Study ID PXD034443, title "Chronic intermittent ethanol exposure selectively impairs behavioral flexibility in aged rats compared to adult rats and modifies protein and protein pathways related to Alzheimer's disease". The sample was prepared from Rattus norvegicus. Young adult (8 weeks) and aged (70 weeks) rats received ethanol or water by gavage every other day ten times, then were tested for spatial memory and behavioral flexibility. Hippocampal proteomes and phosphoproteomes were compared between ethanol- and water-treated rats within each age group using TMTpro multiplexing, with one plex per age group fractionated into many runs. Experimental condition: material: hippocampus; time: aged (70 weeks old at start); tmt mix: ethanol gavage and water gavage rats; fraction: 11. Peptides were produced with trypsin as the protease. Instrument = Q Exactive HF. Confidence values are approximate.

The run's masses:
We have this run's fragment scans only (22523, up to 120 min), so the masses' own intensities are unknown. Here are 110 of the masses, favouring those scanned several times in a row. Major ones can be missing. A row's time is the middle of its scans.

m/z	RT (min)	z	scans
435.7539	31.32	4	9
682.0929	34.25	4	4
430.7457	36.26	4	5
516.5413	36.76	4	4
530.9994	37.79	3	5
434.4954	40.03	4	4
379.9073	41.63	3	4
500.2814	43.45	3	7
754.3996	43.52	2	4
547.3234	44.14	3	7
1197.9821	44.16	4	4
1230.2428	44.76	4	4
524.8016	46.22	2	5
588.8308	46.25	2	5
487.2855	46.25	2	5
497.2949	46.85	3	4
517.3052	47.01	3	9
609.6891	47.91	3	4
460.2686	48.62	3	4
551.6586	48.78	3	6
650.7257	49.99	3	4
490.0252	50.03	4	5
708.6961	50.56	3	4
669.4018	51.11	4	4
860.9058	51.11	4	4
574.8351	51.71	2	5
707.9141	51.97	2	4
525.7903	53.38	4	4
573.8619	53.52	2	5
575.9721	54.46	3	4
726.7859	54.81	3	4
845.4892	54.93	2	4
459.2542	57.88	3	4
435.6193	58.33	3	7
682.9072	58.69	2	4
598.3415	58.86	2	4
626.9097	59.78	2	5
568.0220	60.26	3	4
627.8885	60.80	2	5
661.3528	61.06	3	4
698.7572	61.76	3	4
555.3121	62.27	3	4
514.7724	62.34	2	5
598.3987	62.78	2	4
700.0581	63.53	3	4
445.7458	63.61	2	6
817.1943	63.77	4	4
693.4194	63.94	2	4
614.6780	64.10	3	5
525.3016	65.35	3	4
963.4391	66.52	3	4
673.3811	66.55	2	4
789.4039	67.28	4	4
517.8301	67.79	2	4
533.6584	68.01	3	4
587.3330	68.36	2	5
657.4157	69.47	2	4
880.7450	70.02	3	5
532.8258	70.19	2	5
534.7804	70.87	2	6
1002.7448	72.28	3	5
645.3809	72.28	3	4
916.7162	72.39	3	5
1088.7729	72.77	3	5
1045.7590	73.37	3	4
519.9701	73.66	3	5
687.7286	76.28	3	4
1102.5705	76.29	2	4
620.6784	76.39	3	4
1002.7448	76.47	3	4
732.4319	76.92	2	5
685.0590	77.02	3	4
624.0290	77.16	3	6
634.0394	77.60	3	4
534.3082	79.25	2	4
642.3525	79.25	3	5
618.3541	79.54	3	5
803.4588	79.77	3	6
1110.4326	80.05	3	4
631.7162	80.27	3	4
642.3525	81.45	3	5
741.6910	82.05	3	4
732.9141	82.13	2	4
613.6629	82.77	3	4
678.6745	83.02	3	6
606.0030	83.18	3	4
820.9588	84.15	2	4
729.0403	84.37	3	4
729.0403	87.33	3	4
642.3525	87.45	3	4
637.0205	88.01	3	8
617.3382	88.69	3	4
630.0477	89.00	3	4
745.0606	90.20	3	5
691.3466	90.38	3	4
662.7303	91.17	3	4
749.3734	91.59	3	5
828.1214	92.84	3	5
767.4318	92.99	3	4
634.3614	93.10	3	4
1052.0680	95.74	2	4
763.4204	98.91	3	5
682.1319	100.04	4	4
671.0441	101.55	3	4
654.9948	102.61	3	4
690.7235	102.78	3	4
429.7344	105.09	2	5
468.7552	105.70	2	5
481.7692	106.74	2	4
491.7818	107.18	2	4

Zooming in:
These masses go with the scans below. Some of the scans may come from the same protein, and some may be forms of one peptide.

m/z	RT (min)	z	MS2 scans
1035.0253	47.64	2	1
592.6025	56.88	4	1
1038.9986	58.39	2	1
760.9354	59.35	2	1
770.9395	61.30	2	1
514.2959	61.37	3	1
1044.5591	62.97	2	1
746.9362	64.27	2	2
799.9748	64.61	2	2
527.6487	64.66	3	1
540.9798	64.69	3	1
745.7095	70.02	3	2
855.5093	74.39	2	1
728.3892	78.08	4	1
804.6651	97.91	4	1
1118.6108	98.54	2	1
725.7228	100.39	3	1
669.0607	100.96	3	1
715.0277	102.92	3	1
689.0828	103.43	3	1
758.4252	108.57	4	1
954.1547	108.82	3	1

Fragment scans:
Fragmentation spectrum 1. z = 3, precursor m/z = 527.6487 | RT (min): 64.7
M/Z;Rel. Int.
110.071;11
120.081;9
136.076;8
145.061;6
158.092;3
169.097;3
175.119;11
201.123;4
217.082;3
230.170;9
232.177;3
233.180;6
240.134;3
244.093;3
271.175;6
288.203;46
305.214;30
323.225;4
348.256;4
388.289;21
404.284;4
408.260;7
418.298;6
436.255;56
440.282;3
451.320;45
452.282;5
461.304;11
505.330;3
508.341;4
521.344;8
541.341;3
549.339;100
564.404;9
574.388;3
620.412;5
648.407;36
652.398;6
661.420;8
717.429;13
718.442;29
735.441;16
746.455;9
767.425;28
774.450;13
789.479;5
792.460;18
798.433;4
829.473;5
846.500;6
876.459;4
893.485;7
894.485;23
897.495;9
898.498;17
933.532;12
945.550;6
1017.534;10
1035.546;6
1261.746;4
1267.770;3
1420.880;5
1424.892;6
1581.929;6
Interpretation: (tmtpro)-MLVSGAGD(-h2o)IK(tmtpro)
Confidence: strong, 90%
Source protein: T-complex protein 1 subunit zeta (Cct6a, F7ELS2)
What each peak is: 145.061 is internal SG | 305.214 is tag ion | 408.260 is a1 | 436.255 is b1 | 451.320 is y1 | 521.344 is a2 | 549.339 is b2 | 564.404 is y2 | 620.412 is a3 | 648.407 is b3 | 661.420 is y3 | 717.429 is b4-H2O | 718.442 is y4 | 735.441 is b4 | 774.450 is b5-H2O | 789.479 is y5 | 792.460 is b5 | 829.473 is y6-NH3 | 846.500 is y6 | 933.532 is y7 | 1017.534 is b8

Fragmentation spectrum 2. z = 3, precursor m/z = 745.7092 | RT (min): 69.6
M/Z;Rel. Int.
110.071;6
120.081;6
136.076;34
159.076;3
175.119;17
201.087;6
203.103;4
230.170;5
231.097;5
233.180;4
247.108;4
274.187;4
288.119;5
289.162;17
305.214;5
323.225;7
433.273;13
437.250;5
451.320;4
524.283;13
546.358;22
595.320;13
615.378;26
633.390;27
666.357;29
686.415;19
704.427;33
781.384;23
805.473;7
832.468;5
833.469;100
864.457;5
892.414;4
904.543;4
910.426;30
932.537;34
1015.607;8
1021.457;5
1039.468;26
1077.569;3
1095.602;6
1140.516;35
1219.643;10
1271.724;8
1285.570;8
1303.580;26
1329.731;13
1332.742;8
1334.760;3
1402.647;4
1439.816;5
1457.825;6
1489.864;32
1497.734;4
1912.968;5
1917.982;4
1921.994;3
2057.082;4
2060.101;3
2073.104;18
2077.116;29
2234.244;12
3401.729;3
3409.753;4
Interpretation: (tmtpro)-GAISAEVYTEEDAASYVR
Confidence: very strong, 99%
Source protein: cAMP-dependent protein kinase type I-alpha regulatory subunit (Prkar1a, P09456)
What each peak is: 136.076 is Imm-Y | 159.076 is internal SA | 175.119 is y1 | 201.087 is internal AE | 203.103 is internal TE-CO | 231.097 is internal TE | 274.187 is y2 | 288.119 is internal SAE | 289.162 is y5-H2O²⁺ | 305.214 is tag ion | 433.273 is b2 | 437.250 is y3 | 524.283 is y4 | 546.358 is b3 | 595.320 is y5 | 615.378 is b4-H2O | 633.390 is b4 | 666.357 is y6 | 686.415 is b5-H2O | 704.427 is b5 | 781.384 is y7 | 805.473 is a6 | 833.469 is b6 | 892.414 is y8-H2O | 904.543 is a7 | 910.426 is y8 | 932.537 is b7 | 1021.457 is y9-H2O | 1039.468 is y9 | 1095.602 is b8 | 1140.516 is y10 | 1285.570 is y11-H2O | 1303.580 is y11 | 1402.647 is y12

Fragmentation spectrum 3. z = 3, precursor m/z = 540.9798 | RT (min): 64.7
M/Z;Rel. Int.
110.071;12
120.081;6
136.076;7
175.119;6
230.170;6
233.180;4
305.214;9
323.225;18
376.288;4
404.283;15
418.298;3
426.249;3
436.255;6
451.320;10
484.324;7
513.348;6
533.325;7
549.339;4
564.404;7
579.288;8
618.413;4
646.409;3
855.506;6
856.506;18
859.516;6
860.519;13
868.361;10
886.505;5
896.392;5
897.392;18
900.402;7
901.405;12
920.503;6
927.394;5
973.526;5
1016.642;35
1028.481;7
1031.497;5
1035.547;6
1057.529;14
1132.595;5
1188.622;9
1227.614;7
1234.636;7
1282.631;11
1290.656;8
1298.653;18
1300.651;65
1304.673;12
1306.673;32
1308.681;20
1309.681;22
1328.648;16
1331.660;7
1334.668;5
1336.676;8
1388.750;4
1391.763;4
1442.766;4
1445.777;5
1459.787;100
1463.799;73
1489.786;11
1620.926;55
Interpretation: (tmtpro)-MLVSGAGDIK(tmtpro) with a sodium ion in place of a proton (+21.982 Da) (unlocalised)
Confidence: weak, 40%
Source protein: T-complex protein 1 subunit zeta (Cct6a, F7ELS2), if the peptide is right
What each peak is: 305.214 is tag ion | 436.255 is b1 | 451.320 is y1 | 549.339 is b2 | 564.404 is y2 | 973.526 is y7 | 1057.529 is b8 | 1620.926 is parent

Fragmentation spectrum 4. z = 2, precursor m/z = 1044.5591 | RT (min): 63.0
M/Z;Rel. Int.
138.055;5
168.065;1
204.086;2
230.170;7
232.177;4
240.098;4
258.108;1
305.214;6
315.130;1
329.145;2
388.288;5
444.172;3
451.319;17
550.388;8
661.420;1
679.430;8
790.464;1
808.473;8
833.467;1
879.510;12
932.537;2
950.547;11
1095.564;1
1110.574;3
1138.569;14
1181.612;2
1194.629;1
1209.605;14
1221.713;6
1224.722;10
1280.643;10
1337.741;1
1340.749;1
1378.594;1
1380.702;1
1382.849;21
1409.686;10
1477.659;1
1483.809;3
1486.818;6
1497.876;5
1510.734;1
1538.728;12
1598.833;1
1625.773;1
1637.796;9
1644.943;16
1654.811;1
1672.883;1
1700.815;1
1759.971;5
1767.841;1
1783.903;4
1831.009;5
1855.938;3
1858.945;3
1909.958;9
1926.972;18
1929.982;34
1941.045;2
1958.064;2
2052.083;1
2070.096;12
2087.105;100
Interpretation: (ac)-SQADFDK(tmtpro)AAEEVK(tmtpro)
Confidence: very strong, 99%
Source protein: Acyl-CoA-binding protein (Dbi, P11030)
What each peak is: 240.098 is b2-H2O | 258.108 is b2 | 305.214 is tag ion | 315.130 is internal QAD | 329.145 is b3 | 444.172 is b4 | 451.319 is y1 | 550.388 is y2 | 661.420 is y3-H2O | 679.430 is y3 | 790.464 is y4-H2O | 808.473 is y4 | 879.510 is y5 | 932.537 is y6-H2O | 950.547 is y6 | 1110.574 is a7 | 1138.569 is b7 | 1181.612 is a8 | 1209.605 is b8 | 1280.643 is b9 | 1382.849 is y7 | 1409.686 is b10 | 1497.876 is y8 | 1510.734 is a11 | 1538.728 is b11 | 1637.796 is b12 | 1644.943 is y9 | 1759.971 is y10 | 1831.009 is y11 | 1941.045 is y12-H2O

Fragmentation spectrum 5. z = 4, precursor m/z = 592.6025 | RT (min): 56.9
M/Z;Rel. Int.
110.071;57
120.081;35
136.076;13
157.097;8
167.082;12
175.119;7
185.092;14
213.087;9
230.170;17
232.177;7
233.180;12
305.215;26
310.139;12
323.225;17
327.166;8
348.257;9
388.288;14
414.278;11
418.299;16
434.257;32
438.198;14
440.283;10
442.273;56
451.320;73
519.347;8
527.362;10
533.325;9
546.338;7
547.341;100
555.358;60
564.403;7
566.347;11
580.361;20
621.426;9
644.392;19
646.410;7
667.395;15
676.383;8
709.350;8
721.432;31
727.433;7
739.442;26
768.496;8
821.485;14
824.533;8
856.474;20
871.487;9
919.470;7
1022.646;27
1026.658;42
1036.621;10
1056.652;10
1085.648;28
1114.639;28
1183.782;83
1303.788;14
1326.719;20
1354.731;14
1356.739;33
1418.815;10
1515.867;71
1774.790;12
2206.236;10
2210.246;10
Interpretation: (tmtpro)-HLPSIPDK(tmtpro)GFTDK(tmtpro)
Confidence: very strong, 99%
Source protein: Arachidonate--CoA ligase (Slc27a4, A6JTS4)
What each peak is: 110.071 is Imm-H | 120.081 is Imm-F | 305.215 is tag ion | 414.278 is a1 | 442.273 is b1 | 451.320 is y1 | 527.362 is a2 | 555.358 is b2 | 566.347 is y2 | 667.395 is y3 | 721.432 is b4-H2O | 739.442 is b4 | 871.487 is y5 | 1303.788 is y6 | 1418.815 is y7 | 1515.867 is y8
Further peaks fit a co-eluting peptide: (tmtpro)-LEEQDEFEK(tmtpro) (3+, m/z 592.32): 547.341 is b2 | 580.361 is y2 | 676.383 is b3 | 727.433 is y3 | 856.474 is y4 | 919.470 is b5

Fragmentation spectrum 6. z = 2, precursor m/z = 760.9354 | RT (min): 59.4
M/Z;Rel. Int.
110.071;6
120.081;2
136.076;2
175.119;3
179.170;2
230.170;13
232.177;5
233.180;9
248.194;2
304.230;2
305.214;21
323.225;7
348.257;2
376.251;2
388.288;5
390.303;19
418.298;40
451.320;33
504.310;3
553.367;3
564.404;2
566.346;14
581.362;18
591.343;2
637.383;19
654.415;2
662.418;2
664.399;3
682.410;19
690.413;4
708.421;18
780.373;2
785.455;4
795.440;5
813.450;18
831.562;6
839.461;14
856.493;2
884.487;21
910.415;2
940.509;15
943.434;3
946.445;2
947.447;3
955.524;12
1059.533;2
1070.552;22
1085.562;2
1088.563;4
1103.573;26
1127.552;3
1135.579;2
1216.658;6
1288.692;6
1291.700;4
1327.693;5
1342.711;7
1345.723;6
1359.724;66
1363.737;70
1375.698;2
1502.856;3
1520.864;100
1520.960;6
Interpretation: (tmtpro)-IYTMAADK(tmtpro)
Confidence: very strong, 99%
Source protein: ARFGEF family member 3 (Arfgef3, A0A8I5ZMK5)
What each peak is: 136.076 is Imm-Y | 305.214 is tag ion | 390.303 is a1 | 418.298 is b1 | 451.320 is y1 | 553.367 is a2 | 566.346 is y2 | 581.362 is b2 | 637.383 is y3 | 654.415 is a3 | 664.399 is b3-H2O | 682.410 is b3 | 690.413 is y4-H2O | 708.421 is y4 | 785.455 is a4 | 795.440 is b4-H2O | 813.450 is b4 | 839.461 is y5 | 856.493 is a5 | 884.487 is b5 | 940.509 is y6 | 955.524 is b6 | 1070.552 is b7 | 1085.562 is y7-H2O | 1103.573 is y7 | 1520.864 is parent

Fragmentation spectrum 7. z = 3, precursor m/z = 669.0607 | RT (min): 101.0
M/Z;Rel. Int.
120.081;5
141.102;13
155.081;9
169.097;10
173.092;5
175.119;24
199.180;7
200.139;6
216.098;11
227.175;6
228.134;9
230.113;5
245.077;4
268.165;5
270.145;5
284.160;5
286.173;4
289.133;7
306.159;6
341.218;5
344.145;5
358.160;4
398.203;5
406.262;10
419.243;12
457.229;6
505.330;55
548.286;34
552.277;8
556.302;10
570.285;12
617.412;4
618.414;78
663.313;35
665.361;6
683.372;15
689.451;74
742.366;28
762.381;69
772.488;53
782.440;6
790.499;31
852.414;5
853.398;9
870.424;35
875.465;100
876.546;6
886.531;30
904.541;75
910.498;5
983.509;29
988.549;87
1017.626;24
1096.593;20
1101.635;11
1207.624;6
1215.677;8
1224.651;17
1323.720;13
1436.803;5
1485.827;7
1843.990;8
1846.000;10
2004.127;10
Interpretation: (tmtpro)-TVIATNILLVDEIMR
Confidence: very strong, 99%
Source protein: T-complex protein 1 subunit zeta (Cct6a, F7ELS2)
What each peak is: 155.081 is internal AT-H2O | 173.092 is internal AT | 175.119 is y1 | 199.180 is internal IL-CO | 200.139 is internal NI-CO | 216.098 is internal TN | 227.175 is internal IL | 228.134 is internal NI | 245.077 is internal DE | 268.165 is internal IAT-H2O | 286.173 is internal IAT | 289.133 is y2-NH3 | 306.159 is y2 | 341.218 is internal NIL | 344.145 is internal VDE | 358.160 is internal DEI | 406.262 is b1 | 419.243 is y3 | 457.229 is internal LVDE | 505.330 is b2 | 548.286 is y4 | 618.414 is b3 | 663.313 is y5 | 689.451 is b4 | 762.381 is y6 | 772.488 is b5-H2O | 790.499 is b5 | 875.465 is y7 | 876.546 is a6 | 886.531 is b6-H2O | 904.541 is b6 | 988.549 is y8 | 1017.626 is b7 | 1101.635 is y9 | 1215.677 is y10

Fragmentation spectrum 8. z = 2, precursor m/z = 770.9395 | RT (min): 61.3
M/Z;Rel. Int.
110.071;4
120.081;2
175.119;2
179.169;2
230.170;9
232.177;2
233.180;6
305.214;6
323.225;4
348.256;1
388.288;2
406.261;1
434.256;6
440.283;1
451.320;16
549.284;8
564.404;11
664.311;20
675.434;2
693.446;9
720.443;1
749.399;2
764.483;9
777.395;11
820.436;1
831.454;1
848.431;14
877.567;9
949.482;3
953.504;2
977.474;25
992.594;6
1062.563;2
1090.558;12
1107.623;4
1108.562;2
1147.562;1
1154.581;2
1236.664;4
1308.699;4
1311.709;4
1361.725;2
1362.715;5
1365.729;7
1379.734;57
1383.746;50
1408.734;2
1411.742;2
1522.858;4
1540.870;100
Interpretation: (tmtpro)-EDDLAELK(tmtpro)
Confidence: very strong, 99%
Source protein: Rap1 GTPase-GDP dissociation stimulator 1 (Rap1gds1, A0A0G2K1D2)
What each peak is: 305.214 is tag ion | 406.261 is a1 | 434.256 is b1 | 451.320 is y1 | 549.284 is b2 | 564.404 is y2 | 664.311 is b3 | 675.434 is y3-H2O | 693.446 is y3 | 749.399 is a4 | 764.483 is y4 | 777.395 is b4 | 820.436 is a5 | 848.431 is b5 | 877.567 is y5 | 949.482 is a6 | 977.474 is b6 | 992.594 is y6 | 1062.563 is a7 | 1090.558 is b7 | 1107.623 is y7 | 1540.870 is parent

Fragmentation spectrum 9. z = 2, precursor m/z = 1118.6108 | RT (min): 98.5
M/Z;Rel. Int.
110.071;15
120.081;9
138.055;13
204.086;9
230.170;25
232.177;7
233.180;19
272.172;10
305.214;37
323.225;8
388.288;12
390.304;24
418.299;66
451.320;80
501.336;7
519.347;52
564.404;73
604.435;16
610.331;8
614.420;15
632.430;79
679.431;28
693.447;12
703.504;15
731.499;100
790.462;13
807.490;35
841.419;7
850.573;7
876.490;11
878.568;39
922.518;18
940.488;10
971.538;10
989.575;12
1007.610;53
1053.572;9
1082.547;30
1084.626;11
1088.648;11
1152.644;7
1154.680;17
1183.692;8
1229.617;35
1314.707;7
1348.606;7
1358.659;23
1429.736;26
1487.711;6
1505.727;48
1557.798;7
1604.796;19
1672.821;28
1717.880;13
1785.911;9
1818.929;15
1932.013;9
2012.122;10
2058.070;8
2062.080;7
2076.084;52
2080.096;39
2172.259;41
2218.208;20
Interpretation: (tmtpro)-LTLVFEFC(cam)DQDLK(tmtpro)
Confidence: very strong, 99%
Source protein: Cyclin-dependent kinase 5 (Cdk5, Q03114)
What each peak is: 120.081 is Imm-F | 305.214 is tag ion | 390.304 is a1 | 418.299 is b1 | 451.320 is y1 | 501.336 is b2-H2O | 519.347 is b2 | 564.404 is y2 | 604.435 is a3 | 614.420 is b3-H2O | 632.430 is b3 | 679.431 is y3 | 703.504 is a4 | 731.499 is b4 | 790.462 is y4-NH3 | 807.490 is y4 | 850.573 is a5 | 878.568 is b5 | 922.518 is y5 | 1007.610 is b6 | 1082.547 is y6 | 1154.680 is b7 | 1229.617 is y7 | 1314.707 is b8 | 1358.659 is y8 | 1429.736 is b9 | 1487.711 is y9-H2O | 1505.727 is y9 | 1557.798 is b10 | 1604.796 is y10 | 1672.821 is b11 | 1717.880 is y11 | 1785.911 is b12 | 1818.929 is y12

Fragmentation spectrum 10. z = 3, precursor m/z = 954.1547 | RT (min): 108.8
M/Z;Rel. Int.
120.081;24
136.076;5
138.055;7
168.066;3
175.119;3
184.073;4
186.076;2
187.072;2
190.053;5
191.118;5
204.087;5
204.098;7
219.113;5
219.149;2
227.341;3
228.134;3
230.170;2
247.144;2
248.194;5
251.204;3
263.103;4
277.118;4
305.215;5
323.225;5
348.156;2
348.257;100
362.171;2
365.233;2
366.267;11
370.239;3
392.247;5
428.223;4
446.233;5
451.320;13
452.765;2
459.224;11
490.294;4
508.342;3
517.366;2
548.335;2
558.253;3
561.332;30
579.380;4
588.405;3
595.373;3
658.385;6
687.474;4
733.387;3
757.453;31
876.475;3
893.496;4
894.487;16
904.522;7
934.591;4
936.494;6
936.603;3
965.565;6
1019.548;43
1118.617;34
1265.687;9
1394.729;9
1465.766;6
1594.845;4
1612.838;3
Interpretation: (tmtpro)-GQAPVFDVFEAFLNTDNIQVFAN
Confidence: very strong, 99%
Source protein: ARFGEF family member 3 (Arfgef3, A0A8I5ZMK5)
What each peak is: 120.081 is Imm-F | 187.072 is y2-NH3 | 191.118 is internal AF-CO | 204.098 is y2 | 219.113 is internal AF | 219.149 is internal VF-CO | 228.134 is internal LN | 247.144 is internal VF | 263.103 is internal FD | 277.118 is internal FE | 305.215 is tag ion | 348.156 is internal FEA | 362.171 is internal VFD | 459.224 is internal PVFD | 490.294 is b2 | 561.332 is b3 | 658.385 is b4 | 757.453 is b5 | 904.522 is b6 | 1019.548 is b7 | 1118.617 is b8 | 1265.687 is b9 | 1394.729 is b10 | 1465.766 is b11 | 1612.838 is b12

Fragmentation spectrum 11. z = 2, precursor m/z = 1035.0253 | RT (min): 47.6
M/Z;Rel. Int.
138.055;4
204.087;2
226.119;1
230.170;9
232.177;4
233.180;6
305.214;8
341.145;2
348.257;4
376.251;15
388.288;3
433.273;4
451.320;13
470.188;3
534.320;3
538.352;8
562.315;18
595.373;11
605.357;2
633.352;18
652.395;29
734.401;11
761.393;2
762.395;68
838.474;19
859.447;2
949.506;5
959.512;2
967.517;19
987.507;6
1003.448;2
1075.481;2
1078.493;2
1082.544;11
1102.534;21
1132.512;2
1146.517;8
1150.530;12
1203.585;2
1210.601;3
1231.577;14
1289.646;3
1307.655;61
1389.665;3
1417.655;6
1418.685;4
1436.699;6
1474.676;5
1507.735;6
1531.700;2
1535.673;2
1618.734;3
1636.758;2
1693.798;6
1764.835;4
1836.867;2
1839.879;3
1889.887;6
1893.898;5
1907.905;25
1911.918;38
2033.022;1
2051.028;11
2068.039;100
Interpretation: (tmtpro)-AGEAEPQDEWGGSK(tmtpro)
Confidence: very strong, 99%
Source protein: Neurabin-1 (Ppp1r9a, O35867)
What each peak is: 226.119 is internal PQ | 305.214 is tag ion | 341.145 is internal PQD | 348.257 is a1 | 376.251 is b1 | 433.273 is b2 | 451.320 is y1 | 470.188 is internal EPQD | 534.320 is a3 | 538.352 is y2 | 562.315 is b3 | 595.373 is y3 | 605.357 is a4 | 633.352 is b4 | 652.395 is y4 | 734.401 is a5 | 762.395 is b5 | 838.474 is y5 | 859.447 is b6 | 949.506 is y6-H2O | 959.512 is a7 | 967.517 is y6 | 987.507 is b7 | 1082.544 is y7 | 1102.534 is b8 | 1203.585 is a9 | 1210.601 is y8 | 1231.577 is b9 | 1289.646 is y9-H2O | 1307.655 is y9 | 1389.665 is a10 | 1417.655 is b10 | 1418.685 is y10-H2O | 1436.699 is y10 | 1474.676 is b11 | 1507.735 is y11 | 1531.700 is b12 | 1618.734 is b13 | 1693.798 is y13

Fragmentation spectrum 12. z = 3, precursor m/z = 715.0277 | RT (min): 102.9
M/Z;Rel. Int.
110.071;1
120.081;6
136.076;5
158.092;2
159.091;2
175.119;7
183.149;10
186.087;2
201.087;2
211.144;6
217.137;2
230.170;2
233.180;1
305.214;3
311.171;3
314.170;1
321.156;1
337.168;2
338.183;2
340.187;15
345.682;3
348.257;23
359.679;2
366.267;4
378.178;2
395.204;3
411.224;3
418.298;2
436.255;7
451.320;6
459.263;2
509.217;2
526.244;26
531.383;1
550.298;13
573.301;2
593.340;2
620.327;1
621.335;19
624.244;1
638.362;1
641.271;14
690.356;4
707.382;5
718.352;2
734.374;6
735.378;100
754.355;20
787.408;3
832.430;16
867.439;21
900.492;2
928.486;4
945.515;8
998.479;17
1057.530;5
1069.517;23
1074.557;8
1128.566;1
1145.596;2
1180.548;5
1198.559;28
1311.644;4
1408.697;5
Interpretation: (tmtpro)-MNANPLEAMLLDMGYR
Confidence: very strong, 99%
Source protein: WD and tetratricopeptide repeats protein 1 (Wdtc1, A6ISW4)
What each peak is: 136.076 is Imm-Y | 158.092 is y1-NH3 | 175.119 is y1 | 183.149 is internal PL-CO | 186.087 is internal NA | 201.087 is internal EA | 211.144 is internal PL | 305.214 is tag ion | 314.170 is internal LEA | 321.156 is y2-NH3 | 338.183 is y2 | 340.187 is internal PLE | 378.178 is y3-NH3 | 395.204 is y3 | 411.224 is internal PLEA | 436.255 is b1 | 509.217 is y4-NH3 | 526.244 is y4 | 550.298 is b2 | 593.340 is a3 | 621.335 is b3 | 624.244 is y5-NH3 | 641.271 is y5 | 707.382 is a4 | 718.352 is b4-NH3 | 735.378 is b4 | 754.355 is y6 | 832.430 is b5 | 867.439 is y7 | 928.486 is b6-NH3 | 945.515 is b6 | 998.479 is y8 | 1057.530 is b7-NH3 | 1069.517 is y9 | 1074.557 is b7 | 1128.566 is b8-NH3 | 1145.596 is b8 | 1180.548 is y10-H2O | 1198.559 is y10 | 1311.644 is y11 | 1408.697 is y12

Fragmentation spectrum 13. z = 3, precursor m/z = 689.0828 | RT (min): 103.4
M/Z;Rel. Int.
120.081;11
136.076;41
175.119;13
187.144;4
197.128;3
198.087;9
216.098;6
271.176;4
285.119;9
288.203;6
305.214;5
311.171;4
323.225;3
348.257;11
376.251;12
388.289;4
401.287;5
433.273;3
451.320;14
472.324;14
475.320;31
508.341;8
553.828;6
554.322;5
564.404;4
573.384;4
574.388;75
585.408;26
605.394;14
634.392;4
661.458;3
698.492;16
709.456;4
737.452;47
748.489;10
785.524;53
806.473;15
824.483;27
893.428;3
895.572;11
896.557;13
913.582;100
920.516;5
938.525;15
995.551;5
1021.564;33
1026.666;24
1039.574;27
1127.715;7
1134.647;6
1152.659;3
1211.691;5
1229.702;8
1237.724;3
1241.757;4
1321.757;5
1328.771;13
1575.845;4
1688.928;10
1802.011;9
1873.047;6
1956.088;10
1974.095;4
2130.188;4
Interpretation: (tmtpro)-AVVYSNTIQSIIAIIR
Confidence: very strong, 99%
Source protein: Guanine nucleotide-binding protein G(i) subunit alpha-1 (Gnai1, P10824)
What each peak is: 136.076 is Imm-Y | 175.119 is y1 | 198.087 is internal NT-H2O | 216.098 is internal NT | 271.176 is y2-NH3 | 288.203 is y2 | 305.214 is tag ion | 348.257 is a1 | 376.251 is b1 | 401.287 is y3 | 472.324 is y4 | 475.320 is b2 | 574.388 is b3 | 585.408 is y5 | 698.492 is y6 | 709.456 is a4 | 737.452 is b4 | 785.524 is y7 | 806.473 is b5-H2O | 824.483 is b5 | 895.572 is y8-H2O | 896.557 is y8-NH3 | 913.582 is y8 | 920.516 is b6-H2O | 938.525 is b6 | 1021.564 is b7-H2O | 1026.666 is y9 | 1039.574 is b7 | 1127.715 is y10 | 1134.647 is b8-H2O | 1152.659 is b8 | 1241.757 is y11

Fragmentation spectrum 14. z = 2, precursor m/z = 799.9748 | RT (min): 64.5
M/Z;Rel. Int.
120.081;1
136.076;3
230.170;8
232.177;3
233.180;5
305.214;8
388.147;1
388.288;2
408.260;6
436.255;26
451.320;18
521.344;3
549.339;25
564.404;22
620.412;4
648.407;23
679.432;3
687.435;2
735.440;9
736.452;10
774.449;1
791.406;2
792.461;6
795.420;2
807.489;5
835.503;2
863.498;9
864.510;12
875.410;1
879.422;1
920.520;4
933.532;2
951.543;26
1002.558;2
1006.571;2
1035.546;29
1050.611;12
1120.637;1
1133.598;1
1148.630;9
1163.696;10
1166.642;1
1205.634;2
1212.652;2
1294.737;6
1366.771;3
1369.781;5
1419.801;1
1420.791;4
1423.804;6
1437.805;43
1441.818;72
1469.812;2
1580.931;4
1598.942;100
Relative to scan 1, this peptide measures about 18.01 Da heavier. The peaks in common include that scan's b1, b2, b3, b4, b5, y1 and y2. Shifted by that mass: scan 1's b8 to 1035.546, y3 to 679.432, y4 to 736.452, y5 to 807.489, y6 to 864.510.
Interpretation: (tmtpro)-MLVSGAGDIK(tmtpro)
Confidence: very strong, 99%
Source protein: T-complex protein 1 subunit zeta (Cct6a, F7ELS2)
What each peak is: 305.214 is tag ion | 408.260 is a1 | 436.255 is b1 | 451.320 is y1 | 521.344 is a2 | 549.339 is b2 | 564.404 is y2 | 620.412 is a3 | 648.407 is b3 | 679.432 is y3 | 735.440 is b4 | 736.452 is y4 | 774.449 is b5-H2O | 792.461 is b5 | 807.489 is y5 | 835.503 is a6 | 863.498 is b6 | 864.510 is y6 | 920.520 is b7 | 933.532 is y7-H2O | 951.543 is y7 | 1035.546 is b8 | 1050.611 is y8 | 1120.637 is a9 | 1148.630 is b9 | 1163.696 is y9 | 1598.942 is parent

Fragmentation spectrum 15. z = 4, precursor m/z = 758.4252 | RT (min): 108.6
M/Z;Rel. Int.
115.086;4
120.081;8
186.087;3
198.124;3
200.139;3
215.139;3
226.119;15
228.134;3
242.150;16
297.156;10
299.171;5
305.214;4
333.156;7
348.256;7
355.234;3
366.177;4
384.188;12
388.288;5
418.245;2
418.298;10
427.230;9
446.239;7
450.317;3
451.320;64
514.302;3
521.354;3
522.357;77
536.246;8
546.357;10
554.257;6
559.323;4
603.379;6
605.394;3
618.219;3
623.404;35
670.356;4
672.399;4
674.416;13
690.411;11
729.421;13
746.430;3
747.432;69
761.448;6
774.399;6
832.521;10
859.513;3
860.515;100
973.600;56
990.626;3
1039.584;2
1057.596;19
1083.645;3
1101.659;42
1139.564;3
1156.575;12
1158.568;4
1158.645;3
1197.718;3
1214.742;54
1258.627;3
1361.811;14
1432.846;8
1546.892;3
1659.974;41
Interpretation: (tmtpro)-IQGSGILQLFANLLTPQASC(triox)TAK(tmtpro)
Confidence: strong, 90%
Source protein: Rap1 GTPase-GDP dissociation stimulator 1 (Rap1gds1, A0A0G2K1D2)
What each peak is: 120.081 is Imm-F | 186.087 is internal QG | 198.124 is internal PQ-CO | 200.139 is internal NL-CO | 215.139 is internal LT | 226.119 is internal PQ | 228.134 is internal NL | 242.150 is internal LQ | 297.156 is internal PQA | 299.171 is internal ANL | 305.214 is tag ion | 333.156 is internal FAN | 355.234 is internal ILQ | 384.188 is internal PQAS | 418.298 is b1 | 446.239 is internal LFAN | 451.320 is y1 | 522.357 is y2 | 546.357 is b2 | 603.379 is b3 | 605.394 is y3-H2O | 623.404 is y3 | 672.399 is b4-H2O | 690.411 is b4 | 729.421 is b5-H2O | 747.432 is b5 | 774.399 is y4 | 832.521 is a6 | 860.515 is b6 | 973.600 is b7 | 1083.645 is b8-H2O | 1101.659 is b8 | 1139.564 is y8-H2O | 1197.718 is b9-NH3 | 1214.742 is b9 | 1258.627 is y9 | 1361.811 is b10 | 1432.846 is b11 | 1546.892 is b12 | 1659.974 is b13

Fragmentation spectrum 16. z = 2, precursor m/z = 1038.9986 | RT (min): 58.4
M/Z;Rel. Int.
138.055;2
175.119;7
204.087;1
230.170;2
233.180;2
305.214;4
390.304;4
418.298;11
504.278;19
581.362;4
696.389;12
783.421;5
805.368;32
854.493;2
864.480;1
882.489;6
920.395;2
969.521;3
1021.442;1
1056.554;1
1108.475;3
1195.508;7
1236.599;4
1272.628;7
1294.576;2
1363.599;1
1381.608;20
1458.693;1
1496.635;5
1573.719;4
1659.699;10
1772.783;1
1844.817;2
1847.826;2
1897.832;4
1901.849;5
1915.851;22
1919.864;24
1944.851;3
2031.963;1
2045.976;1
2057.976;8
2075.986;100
Interpretation: (tmtpro)-LYDSVSSTDGEDSLER
Confidence: very strong, 99%
Source protein: Neurabin-1 (Ppp1r9a, O35867)
What each peak is: 175.119 is y1 | 305.214 is tag ion | 390.304 is a1 | 418.298 is b1 | 504.278 is y4 | 581.362 is b2 | 696.389 is b3 | 783.421 is b4 | 805.368 is y7 | 854.493 is a5 | 864.480 is b5-H2O | 882.489 is b5 | 920.395 is y8 | 969.521 is b6 | 1021.442 is y9 | 1056.554 is b7 | 1108.475 is y10 | 1195.508 is y11 | 1272.628 is b9 | 1294.576 is y12 | 1363.599 is y13-H2O | 1381.608 is y13 | 1458.693 is b11 | 1496.635 is y14 | 1573.719 is b12 | 1659.699 is y15

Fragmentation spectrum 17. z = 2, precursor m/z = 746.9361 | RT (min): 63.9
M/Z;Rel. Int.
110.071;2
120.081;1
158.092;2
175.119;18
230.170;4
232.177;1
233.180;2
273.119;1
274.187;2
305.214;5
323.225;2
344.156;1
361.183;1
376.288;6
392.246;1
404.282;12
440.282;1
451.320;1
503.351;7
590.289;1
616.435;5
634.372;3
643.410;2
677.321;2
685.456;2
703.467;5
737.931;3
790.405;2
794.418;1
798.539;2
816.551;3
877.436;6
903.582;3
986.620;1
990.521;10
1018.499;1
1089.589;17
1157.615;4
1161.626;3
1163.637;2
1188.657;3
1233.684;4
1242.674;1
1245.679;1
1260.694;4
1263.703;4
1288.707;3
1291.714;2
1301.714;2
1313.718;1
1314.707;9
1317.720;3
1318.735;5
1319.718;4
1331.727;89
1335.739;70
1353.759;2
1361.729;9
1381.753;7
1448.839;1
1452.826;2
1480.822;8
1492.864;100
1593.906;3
Interpretation: (tmtpro)-VVLSLSTQADR
Confidence: very strong, 99%
Source protein: ARFGEF family member 3 (Arfgef3, A0A8I5ZMK5)
What each peak is: 158.092 is y1-NH3 | 175.119 is y1 | 273.119 is y2-NH3 | 305.214 is tag ion | 344.156 is y3-NH3 | 361.183 is y3 | 376.288 is a1 | 404.282 is b1 | 503.351 is b2 | 590.289 is y5 | 616.435 is b3 | 677.321 is y6 | 685.456 is b4-H2O | 703.467 is b4 | 737.931 is parent-H2O²⁺ | 790.405 is y7 | 798.539 is b5-H2O | 816.551 is b5 | 877.436 is y8 | 903.582 is b6 | 986.620 is b7-H2O | 990.521 is y9 | 1089.589 is y10 | 1492.864 is parent

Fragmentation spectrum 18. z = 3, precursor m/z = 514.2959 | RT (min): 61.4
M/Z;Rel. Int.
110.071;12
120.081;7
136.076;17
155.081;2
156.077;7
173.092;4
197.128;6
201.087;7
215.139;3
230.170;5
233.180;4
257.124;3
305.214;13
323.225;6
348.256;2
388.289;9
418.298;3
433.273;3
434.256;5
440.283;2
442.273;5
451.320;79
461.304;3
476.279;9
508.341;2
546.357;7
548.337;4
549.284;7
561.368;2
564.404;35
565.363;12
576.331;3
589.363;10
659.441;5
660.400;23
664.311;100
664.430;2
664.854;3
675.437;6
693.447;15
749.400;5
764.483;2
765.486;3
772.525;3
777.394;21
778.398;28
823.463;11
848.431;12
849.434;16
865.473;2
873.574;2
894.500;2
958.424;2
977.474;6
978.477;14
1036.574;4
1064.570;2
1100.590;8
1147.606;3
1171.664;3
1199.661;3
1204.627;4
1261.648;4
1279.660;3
The same neutral mass as scan 8, in a different charge state and at about the same time. The peaks in common include scan 8's b3, b4, b5, b6, y1, y2, y3 and y4.
Interpretation: (tmtpro)-EDDLAELK(tmtpro)
Confidence: very strong, 99%
Source protein: Rap1 GTPase-GDP dissociation stimulator 1 (Rap1gds1, A0A0G2K1D2)
What each peak is: 173.092 is internal AE-CO | 201.087 is internal AE | 305.214 is tag ion | 434.256 is b1 | 451.320 is y1 | 549.284 is b2 | 564.404 is y2 | 664.311 is b3 | 675.437 is y3-H2O | 693.447 is y3 | 749.400 is a4 | 764.483 is y4 | 777.394 is b4 | 848.431 is b5 | 977.474 is b6

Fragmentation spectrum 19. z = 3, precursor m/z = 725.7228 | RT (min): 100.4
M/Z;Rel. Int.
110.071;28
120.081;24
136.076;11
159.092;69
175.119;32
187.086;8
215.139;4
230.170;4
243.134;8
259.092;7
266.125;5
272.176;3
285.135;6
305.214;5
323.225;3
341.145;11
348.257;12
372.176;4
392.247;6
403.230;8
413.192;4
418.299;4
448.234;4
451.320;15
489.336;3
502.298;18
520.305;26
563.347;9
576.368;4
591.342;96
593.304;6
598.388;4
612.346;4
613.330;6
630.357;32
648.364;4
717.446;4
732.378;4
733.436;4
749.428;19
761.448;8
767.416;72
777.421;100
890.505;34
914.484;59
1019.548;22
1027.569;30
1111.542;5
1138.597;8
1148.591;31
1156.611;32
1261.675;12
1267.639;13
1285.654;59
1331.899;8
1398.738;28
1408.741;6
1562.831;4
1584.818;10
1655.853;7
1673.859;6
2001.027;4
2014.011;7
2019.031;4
Interpretation: (tmtpro)-SQAWIEELFHQVLDR
Confidence: very strong, 99%
Source protein: ARFGEF family member 3 (Arfgef3, A0A8I5ZMK5)
What each peak is: 110.071 is Imm-H | 120.081 is Imm-F | 159.092 is Imm-W | 175.119 is y1 | 215.139 is internal IE-CO | 243.134 is internal IE | 259.092 is internal EE | 266.125 is internal HQ | 285.135 is internal FH | 305.214 is tag ion | 372.176 is internal IEE | 392.247 is b1 | 403.230 is y3 | 413.192 is internal FHQ | 502.298 is y4 | 520.305 is b2 | 563.347 is a3 | 591.342 is b3 | 612.346 is y5-H2O | 613.330 is y5-NH3 | 630.357 is y5 | 749.428 is a4 | 767.416 is y6 | 777.421 is b4 | 890.505 is b5 | 914.484 is y7 | 1019.548 is b6 | 1027.569 is y8 | 1138.597 is y9-H2O | 1148.591 is b7 | 1156.611 is y9 | 1261.675 is b8 | 1267.639 is y10-H2O | 1285.654 is y10 | 1398.738 is y11 | 1408.741 is b9 | 1584.818 is y12 | 1655.853 is y13 | 1673.859 is b11 | 2001.027 is b14

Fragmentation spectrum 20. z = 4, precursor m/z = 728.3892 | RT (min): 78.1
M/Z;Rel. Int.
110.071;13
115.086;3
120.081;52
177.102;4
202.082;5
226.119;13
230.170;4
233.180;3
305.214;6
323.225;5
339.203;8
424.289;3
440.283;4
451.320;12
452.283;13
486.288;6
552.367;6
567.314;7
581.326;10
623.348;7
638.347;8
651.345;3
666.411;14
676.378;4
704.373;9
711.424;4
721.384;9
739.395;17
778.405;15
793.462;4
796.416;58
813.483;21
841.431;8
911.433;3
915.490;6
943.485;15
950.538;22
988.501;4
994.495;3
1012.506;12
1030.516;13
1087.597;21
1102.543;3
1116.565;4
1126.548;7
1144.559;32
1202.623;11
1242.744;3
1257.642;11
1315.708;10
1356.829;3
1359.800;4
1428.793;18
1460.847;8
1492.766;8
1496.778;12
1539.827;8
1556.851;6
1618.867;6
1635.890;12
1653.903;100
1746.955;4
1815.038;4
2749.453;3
Interpretation: (tmtpro)-FEGTGFSNIPQLIDHHFNTK(tmtpro)
Confidence: very strong, 99%
Source protein: Tyrosine-protein kinase Fer (Fer, P09760)
What each peak is: 110.071 is Imm-H | 120.081 is Imm-F | 202.082 is internal SN | 226.119 is internal PQ | 305.214 is tag ion | 339.203 is internal IPQ | 424.289 is a1 | 451.320 is y1 | 452.283 is b1 | 552.367 is y2 | 567.314 is internal PQLID | 581.326 is b2 | 638.347 is b3 | 666.411 is y3 | 704.373 is internal PQLIDH | 721.384 is b4-H2O | 739.395 is b4 | 778.405 is b5-H2O | 796.416 is b5 | 813.483 is y4 | 915.490 is a6 | 943.485 is b6 | 950.538 is y5 | 1012.506 is b7-H2O | 1030.516 is b7 | 1087.597 is y6 | 1116.565 is a8 | 1126.548 is b8-H2O | 1144.559 is b8 | 1202.623 is y7 | 1257.642 is b9 | 1315.708 is y8 | 1428.793 is y9 | 1539.827 is y10-NH3 | 1556.851 is y10 | 1635.890 is y11-H2O | 1653.903 is y11

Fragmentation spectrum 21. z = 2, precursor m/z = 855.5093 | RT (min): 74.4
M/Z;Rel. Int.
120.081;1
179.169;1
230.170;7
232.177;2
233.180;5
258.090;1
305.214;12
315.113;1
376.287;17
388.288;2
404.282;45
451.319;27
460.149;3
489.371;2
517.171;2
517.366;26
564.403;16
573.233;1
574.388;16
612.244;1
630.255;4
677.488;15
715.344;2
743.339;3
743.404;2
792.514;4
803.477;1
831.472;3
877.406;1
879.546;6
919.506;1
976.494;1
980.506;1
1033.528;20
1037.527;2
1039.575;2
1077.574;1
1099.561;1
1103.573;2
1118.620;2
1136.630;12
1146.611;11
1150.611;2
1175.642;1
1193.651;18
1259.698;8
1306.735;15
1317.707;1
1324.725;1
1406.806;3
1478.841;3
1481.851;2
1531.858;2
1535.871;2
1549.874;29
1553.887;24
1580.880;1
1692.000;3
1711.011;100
Interpretation: (tmtpro)-VLGPC(cam)SDILK(tmtpro)
Confidence: very strong, 99%
Source protein: cAMP-dependent protein kinase type I-alpha regulatory subunit (Prkar1a, P09456)
What each peak is: 258.090 is internal PC(cam) | 305.214 is tag ion | 315.113 is internal GPC(cam) | 376.287 is a1 | 404.282 is b1 | 451.319 is y1 | 460.149 is internal PC(cam)SD | 489.371 is a2 | 517.366 is b2 | 564.403 is y2 | 573.233 is internal PC(cam)SDI | 574.388 is b3 | 677.488 is y3 | 792.514 is y4 | 803.477 is a5 | 831.472 is b5 | 879.546 is y5 | 1033.528 is b7 | 1039.575 is y6 | 1118.620 is y7-H2O | 1136.630 is y7 | 1146.611 is b8 | 1175.642 is y8-H2O | 1193.651 is y8 | 1259.698 is b9 | 1306.735 is y9

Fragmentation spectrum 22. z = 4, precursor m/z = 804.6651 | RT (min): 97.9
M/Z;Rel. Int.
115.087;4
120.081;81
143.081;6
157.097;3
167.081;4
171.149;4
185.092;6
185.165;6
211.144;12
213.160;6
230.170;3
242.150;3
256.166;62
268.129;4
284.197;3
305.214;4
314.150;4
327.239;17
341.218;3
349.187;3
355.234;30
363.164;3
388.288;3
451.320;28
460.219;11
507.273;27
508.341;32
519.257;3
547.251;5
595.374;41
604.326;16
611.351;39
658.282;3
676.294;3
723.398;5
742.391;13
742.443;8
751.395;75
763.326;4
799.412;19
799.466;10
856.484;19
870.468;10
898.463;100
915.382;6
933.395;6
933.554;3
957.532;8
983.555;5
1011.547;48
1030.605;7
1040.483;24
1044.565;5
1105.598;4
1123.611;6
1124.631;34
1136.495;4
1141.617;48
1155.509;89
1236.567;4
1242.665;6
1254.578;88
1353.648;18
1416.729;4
Interpretation: (tmtpro)-SDPFFILPSFQSESSTPSTGGFSGK(tmtpro)
Confidence: very strong, 99%
Source protein: ARFGEF family member 3 (Arfgef3, A0A8I5ZMK5)
What each peak is: 120.081 is Imm-F | 157.097 is internal PS-CO | 167.081 is internal PS-H2O | 185.092 is internal PS | 211.144 is internal LP | 305.214 is tag ion | 363.164 is internal SFQ | 451.320 is y1 | 460.219 is internal PSFQ | 507.273 is b2 | 508.341 is y2 | 547.251 is internal PSFQS | 595.374 is y3 | 604.326 is b3 | 676.294 is internal PSFQSE | 723.398 is a4 | 742.443 is y4 | 751.395 is b4 | 799.466 is y5 | 856.484 is y6 | 870.468 is a5 | 898.463 is b5 | 957.532 is y7 | 983.555 is a6 | 1011.547 is b6 | 1044.565 is y8 | 1123.611 is y9-H2O | 1124.631 is b7 | 1141.617 is y9 | 1242.665 is y10 | 1416.729 is y12

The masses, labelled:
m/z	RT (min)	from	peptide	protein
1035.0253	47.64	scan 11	(tmtpro)-AGEAEPQDEWGGSK(tmtpro)	Ppp1r9a
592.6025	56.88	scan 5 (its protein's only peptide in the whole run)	(tmtpro)-HLPSIPDK(tmtpro)GFTDK(tmtpro)	Slc27a4 (rests on one peptide)
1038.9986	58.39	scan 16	(tmtpro)-LYDSVSSTDGEDSLER	Ppp1r9a
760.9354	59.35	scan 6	(tmtpro)-IYTMAADK(tmtpro)	Arfgef3
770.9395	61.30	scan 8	(tmtpro)-EDDLAELK(tmtpro)	Rap1gds1
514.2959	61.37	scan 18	(tmtpro)-EDDLAELK(tmtpro)	Rap1gds1
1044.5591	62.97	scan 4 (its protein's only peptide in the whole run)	(ac)-SQADFDK(tmtpro)AAEEVK(tmtpro)	Dbi (rests on one peptide)
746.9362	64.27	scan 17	(tmtpro)-VVLSLSTQADR	Arfgef3
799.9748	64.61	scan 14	(tmtpro)-MLVSGAGDIK(tmtpro)	Cct6a
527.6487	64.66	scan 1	(tmtpro)-MLVSGAGD(-h2o)IK(tmtpro)	Cct6a
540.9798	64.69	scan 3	(tmtpro)-MLVSGAGDIK(tmtpro), carrying a sodium ion in place of a proton (+21.982 Da) at an undetermined site (only a guess)	Cct6a, if the peptide is right
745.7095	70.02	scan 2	(tmtpro)-GAISAEVYTEEDAASYVR	Prkar1a
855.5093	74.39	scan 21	(tmtpro)-VLGPC(cam)SDILK(tmtpro)	Prkar1a
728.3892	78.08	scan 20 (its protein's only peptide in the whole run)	(tmtpro)-FEGTGFSNIPQLIDHHFNTK(tmtpro)	Fer (rests on one peptide)
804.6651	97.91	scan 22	(tmtpro)-SDPFFILPSFQSESSTPSTGGFSGK(tmtpro)	Arfgef3
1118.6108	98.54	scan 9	(tmtpro)-LTLVFEFC(cam)DQDLK(tmtpro)	Cdk5
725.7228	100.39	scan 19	(tmtpro)-SQAWIEELFHQVLDR	Arfgef3
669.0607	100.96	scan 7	(tmtpro)-TVIATNILLVDEIMR	Cct6a
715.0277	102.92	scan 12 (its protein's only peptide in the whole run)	(tmtpro)-MNANPLEAMLLDMGYR	Wdtc1 (rests on one peptide)
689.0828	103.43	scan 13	(tmtpro)-AVVYSNTIQSIIAIIR	Gnai1
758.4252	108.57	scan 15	(tmtpro)-IQGSGILQLFANLLTPQASC(triox)TAK(tmtpro)	Rap1gds1
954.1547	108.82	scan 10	(tmtpro)-GQAPVFDVFEAFLNTDNIQVFAN	Arfgef3

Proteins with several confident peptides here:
- Scans 1, 7 and 14: 2 peptides of T-complex protein 1 subunit zeta (Cct6a, F7ELS2). These scans cover residues 46-55 and 541-555 of its 563 residues. Scan 3 may belong here too.
- Scans 2 and 21: 2 peptides of cAMP-dependent protein kinase type I-alpha regulatory subunit (Prkar1a, P09456). These scans cover residues 98-115 and 358-367 of its 381 residues.
- Scans 6, 10, 17, 19 and 22: 5 peptides of ARFGEF family member 3 (Arfgef3, A0A8I5ZMK5). These scans cover residues 778-792, 1109-1119, 1323-1345, 1930-1954 and 2007-2014 of its 2171 residues.
- Scans 8, 15 and 18: 2 peptides of Rap1 GTPase-GDP dissociation stimulator 1 (Rap1gds1, A0A0G2K1D2). These scans cover residues 45-67 and 283-290 of its 607 residues.
- Scans 11 and 16: 2 peptides of Neurabin-1 (Ppp1r9a, O35867). These scans cover residues 166-179 and 904-919 of its 1095 residues.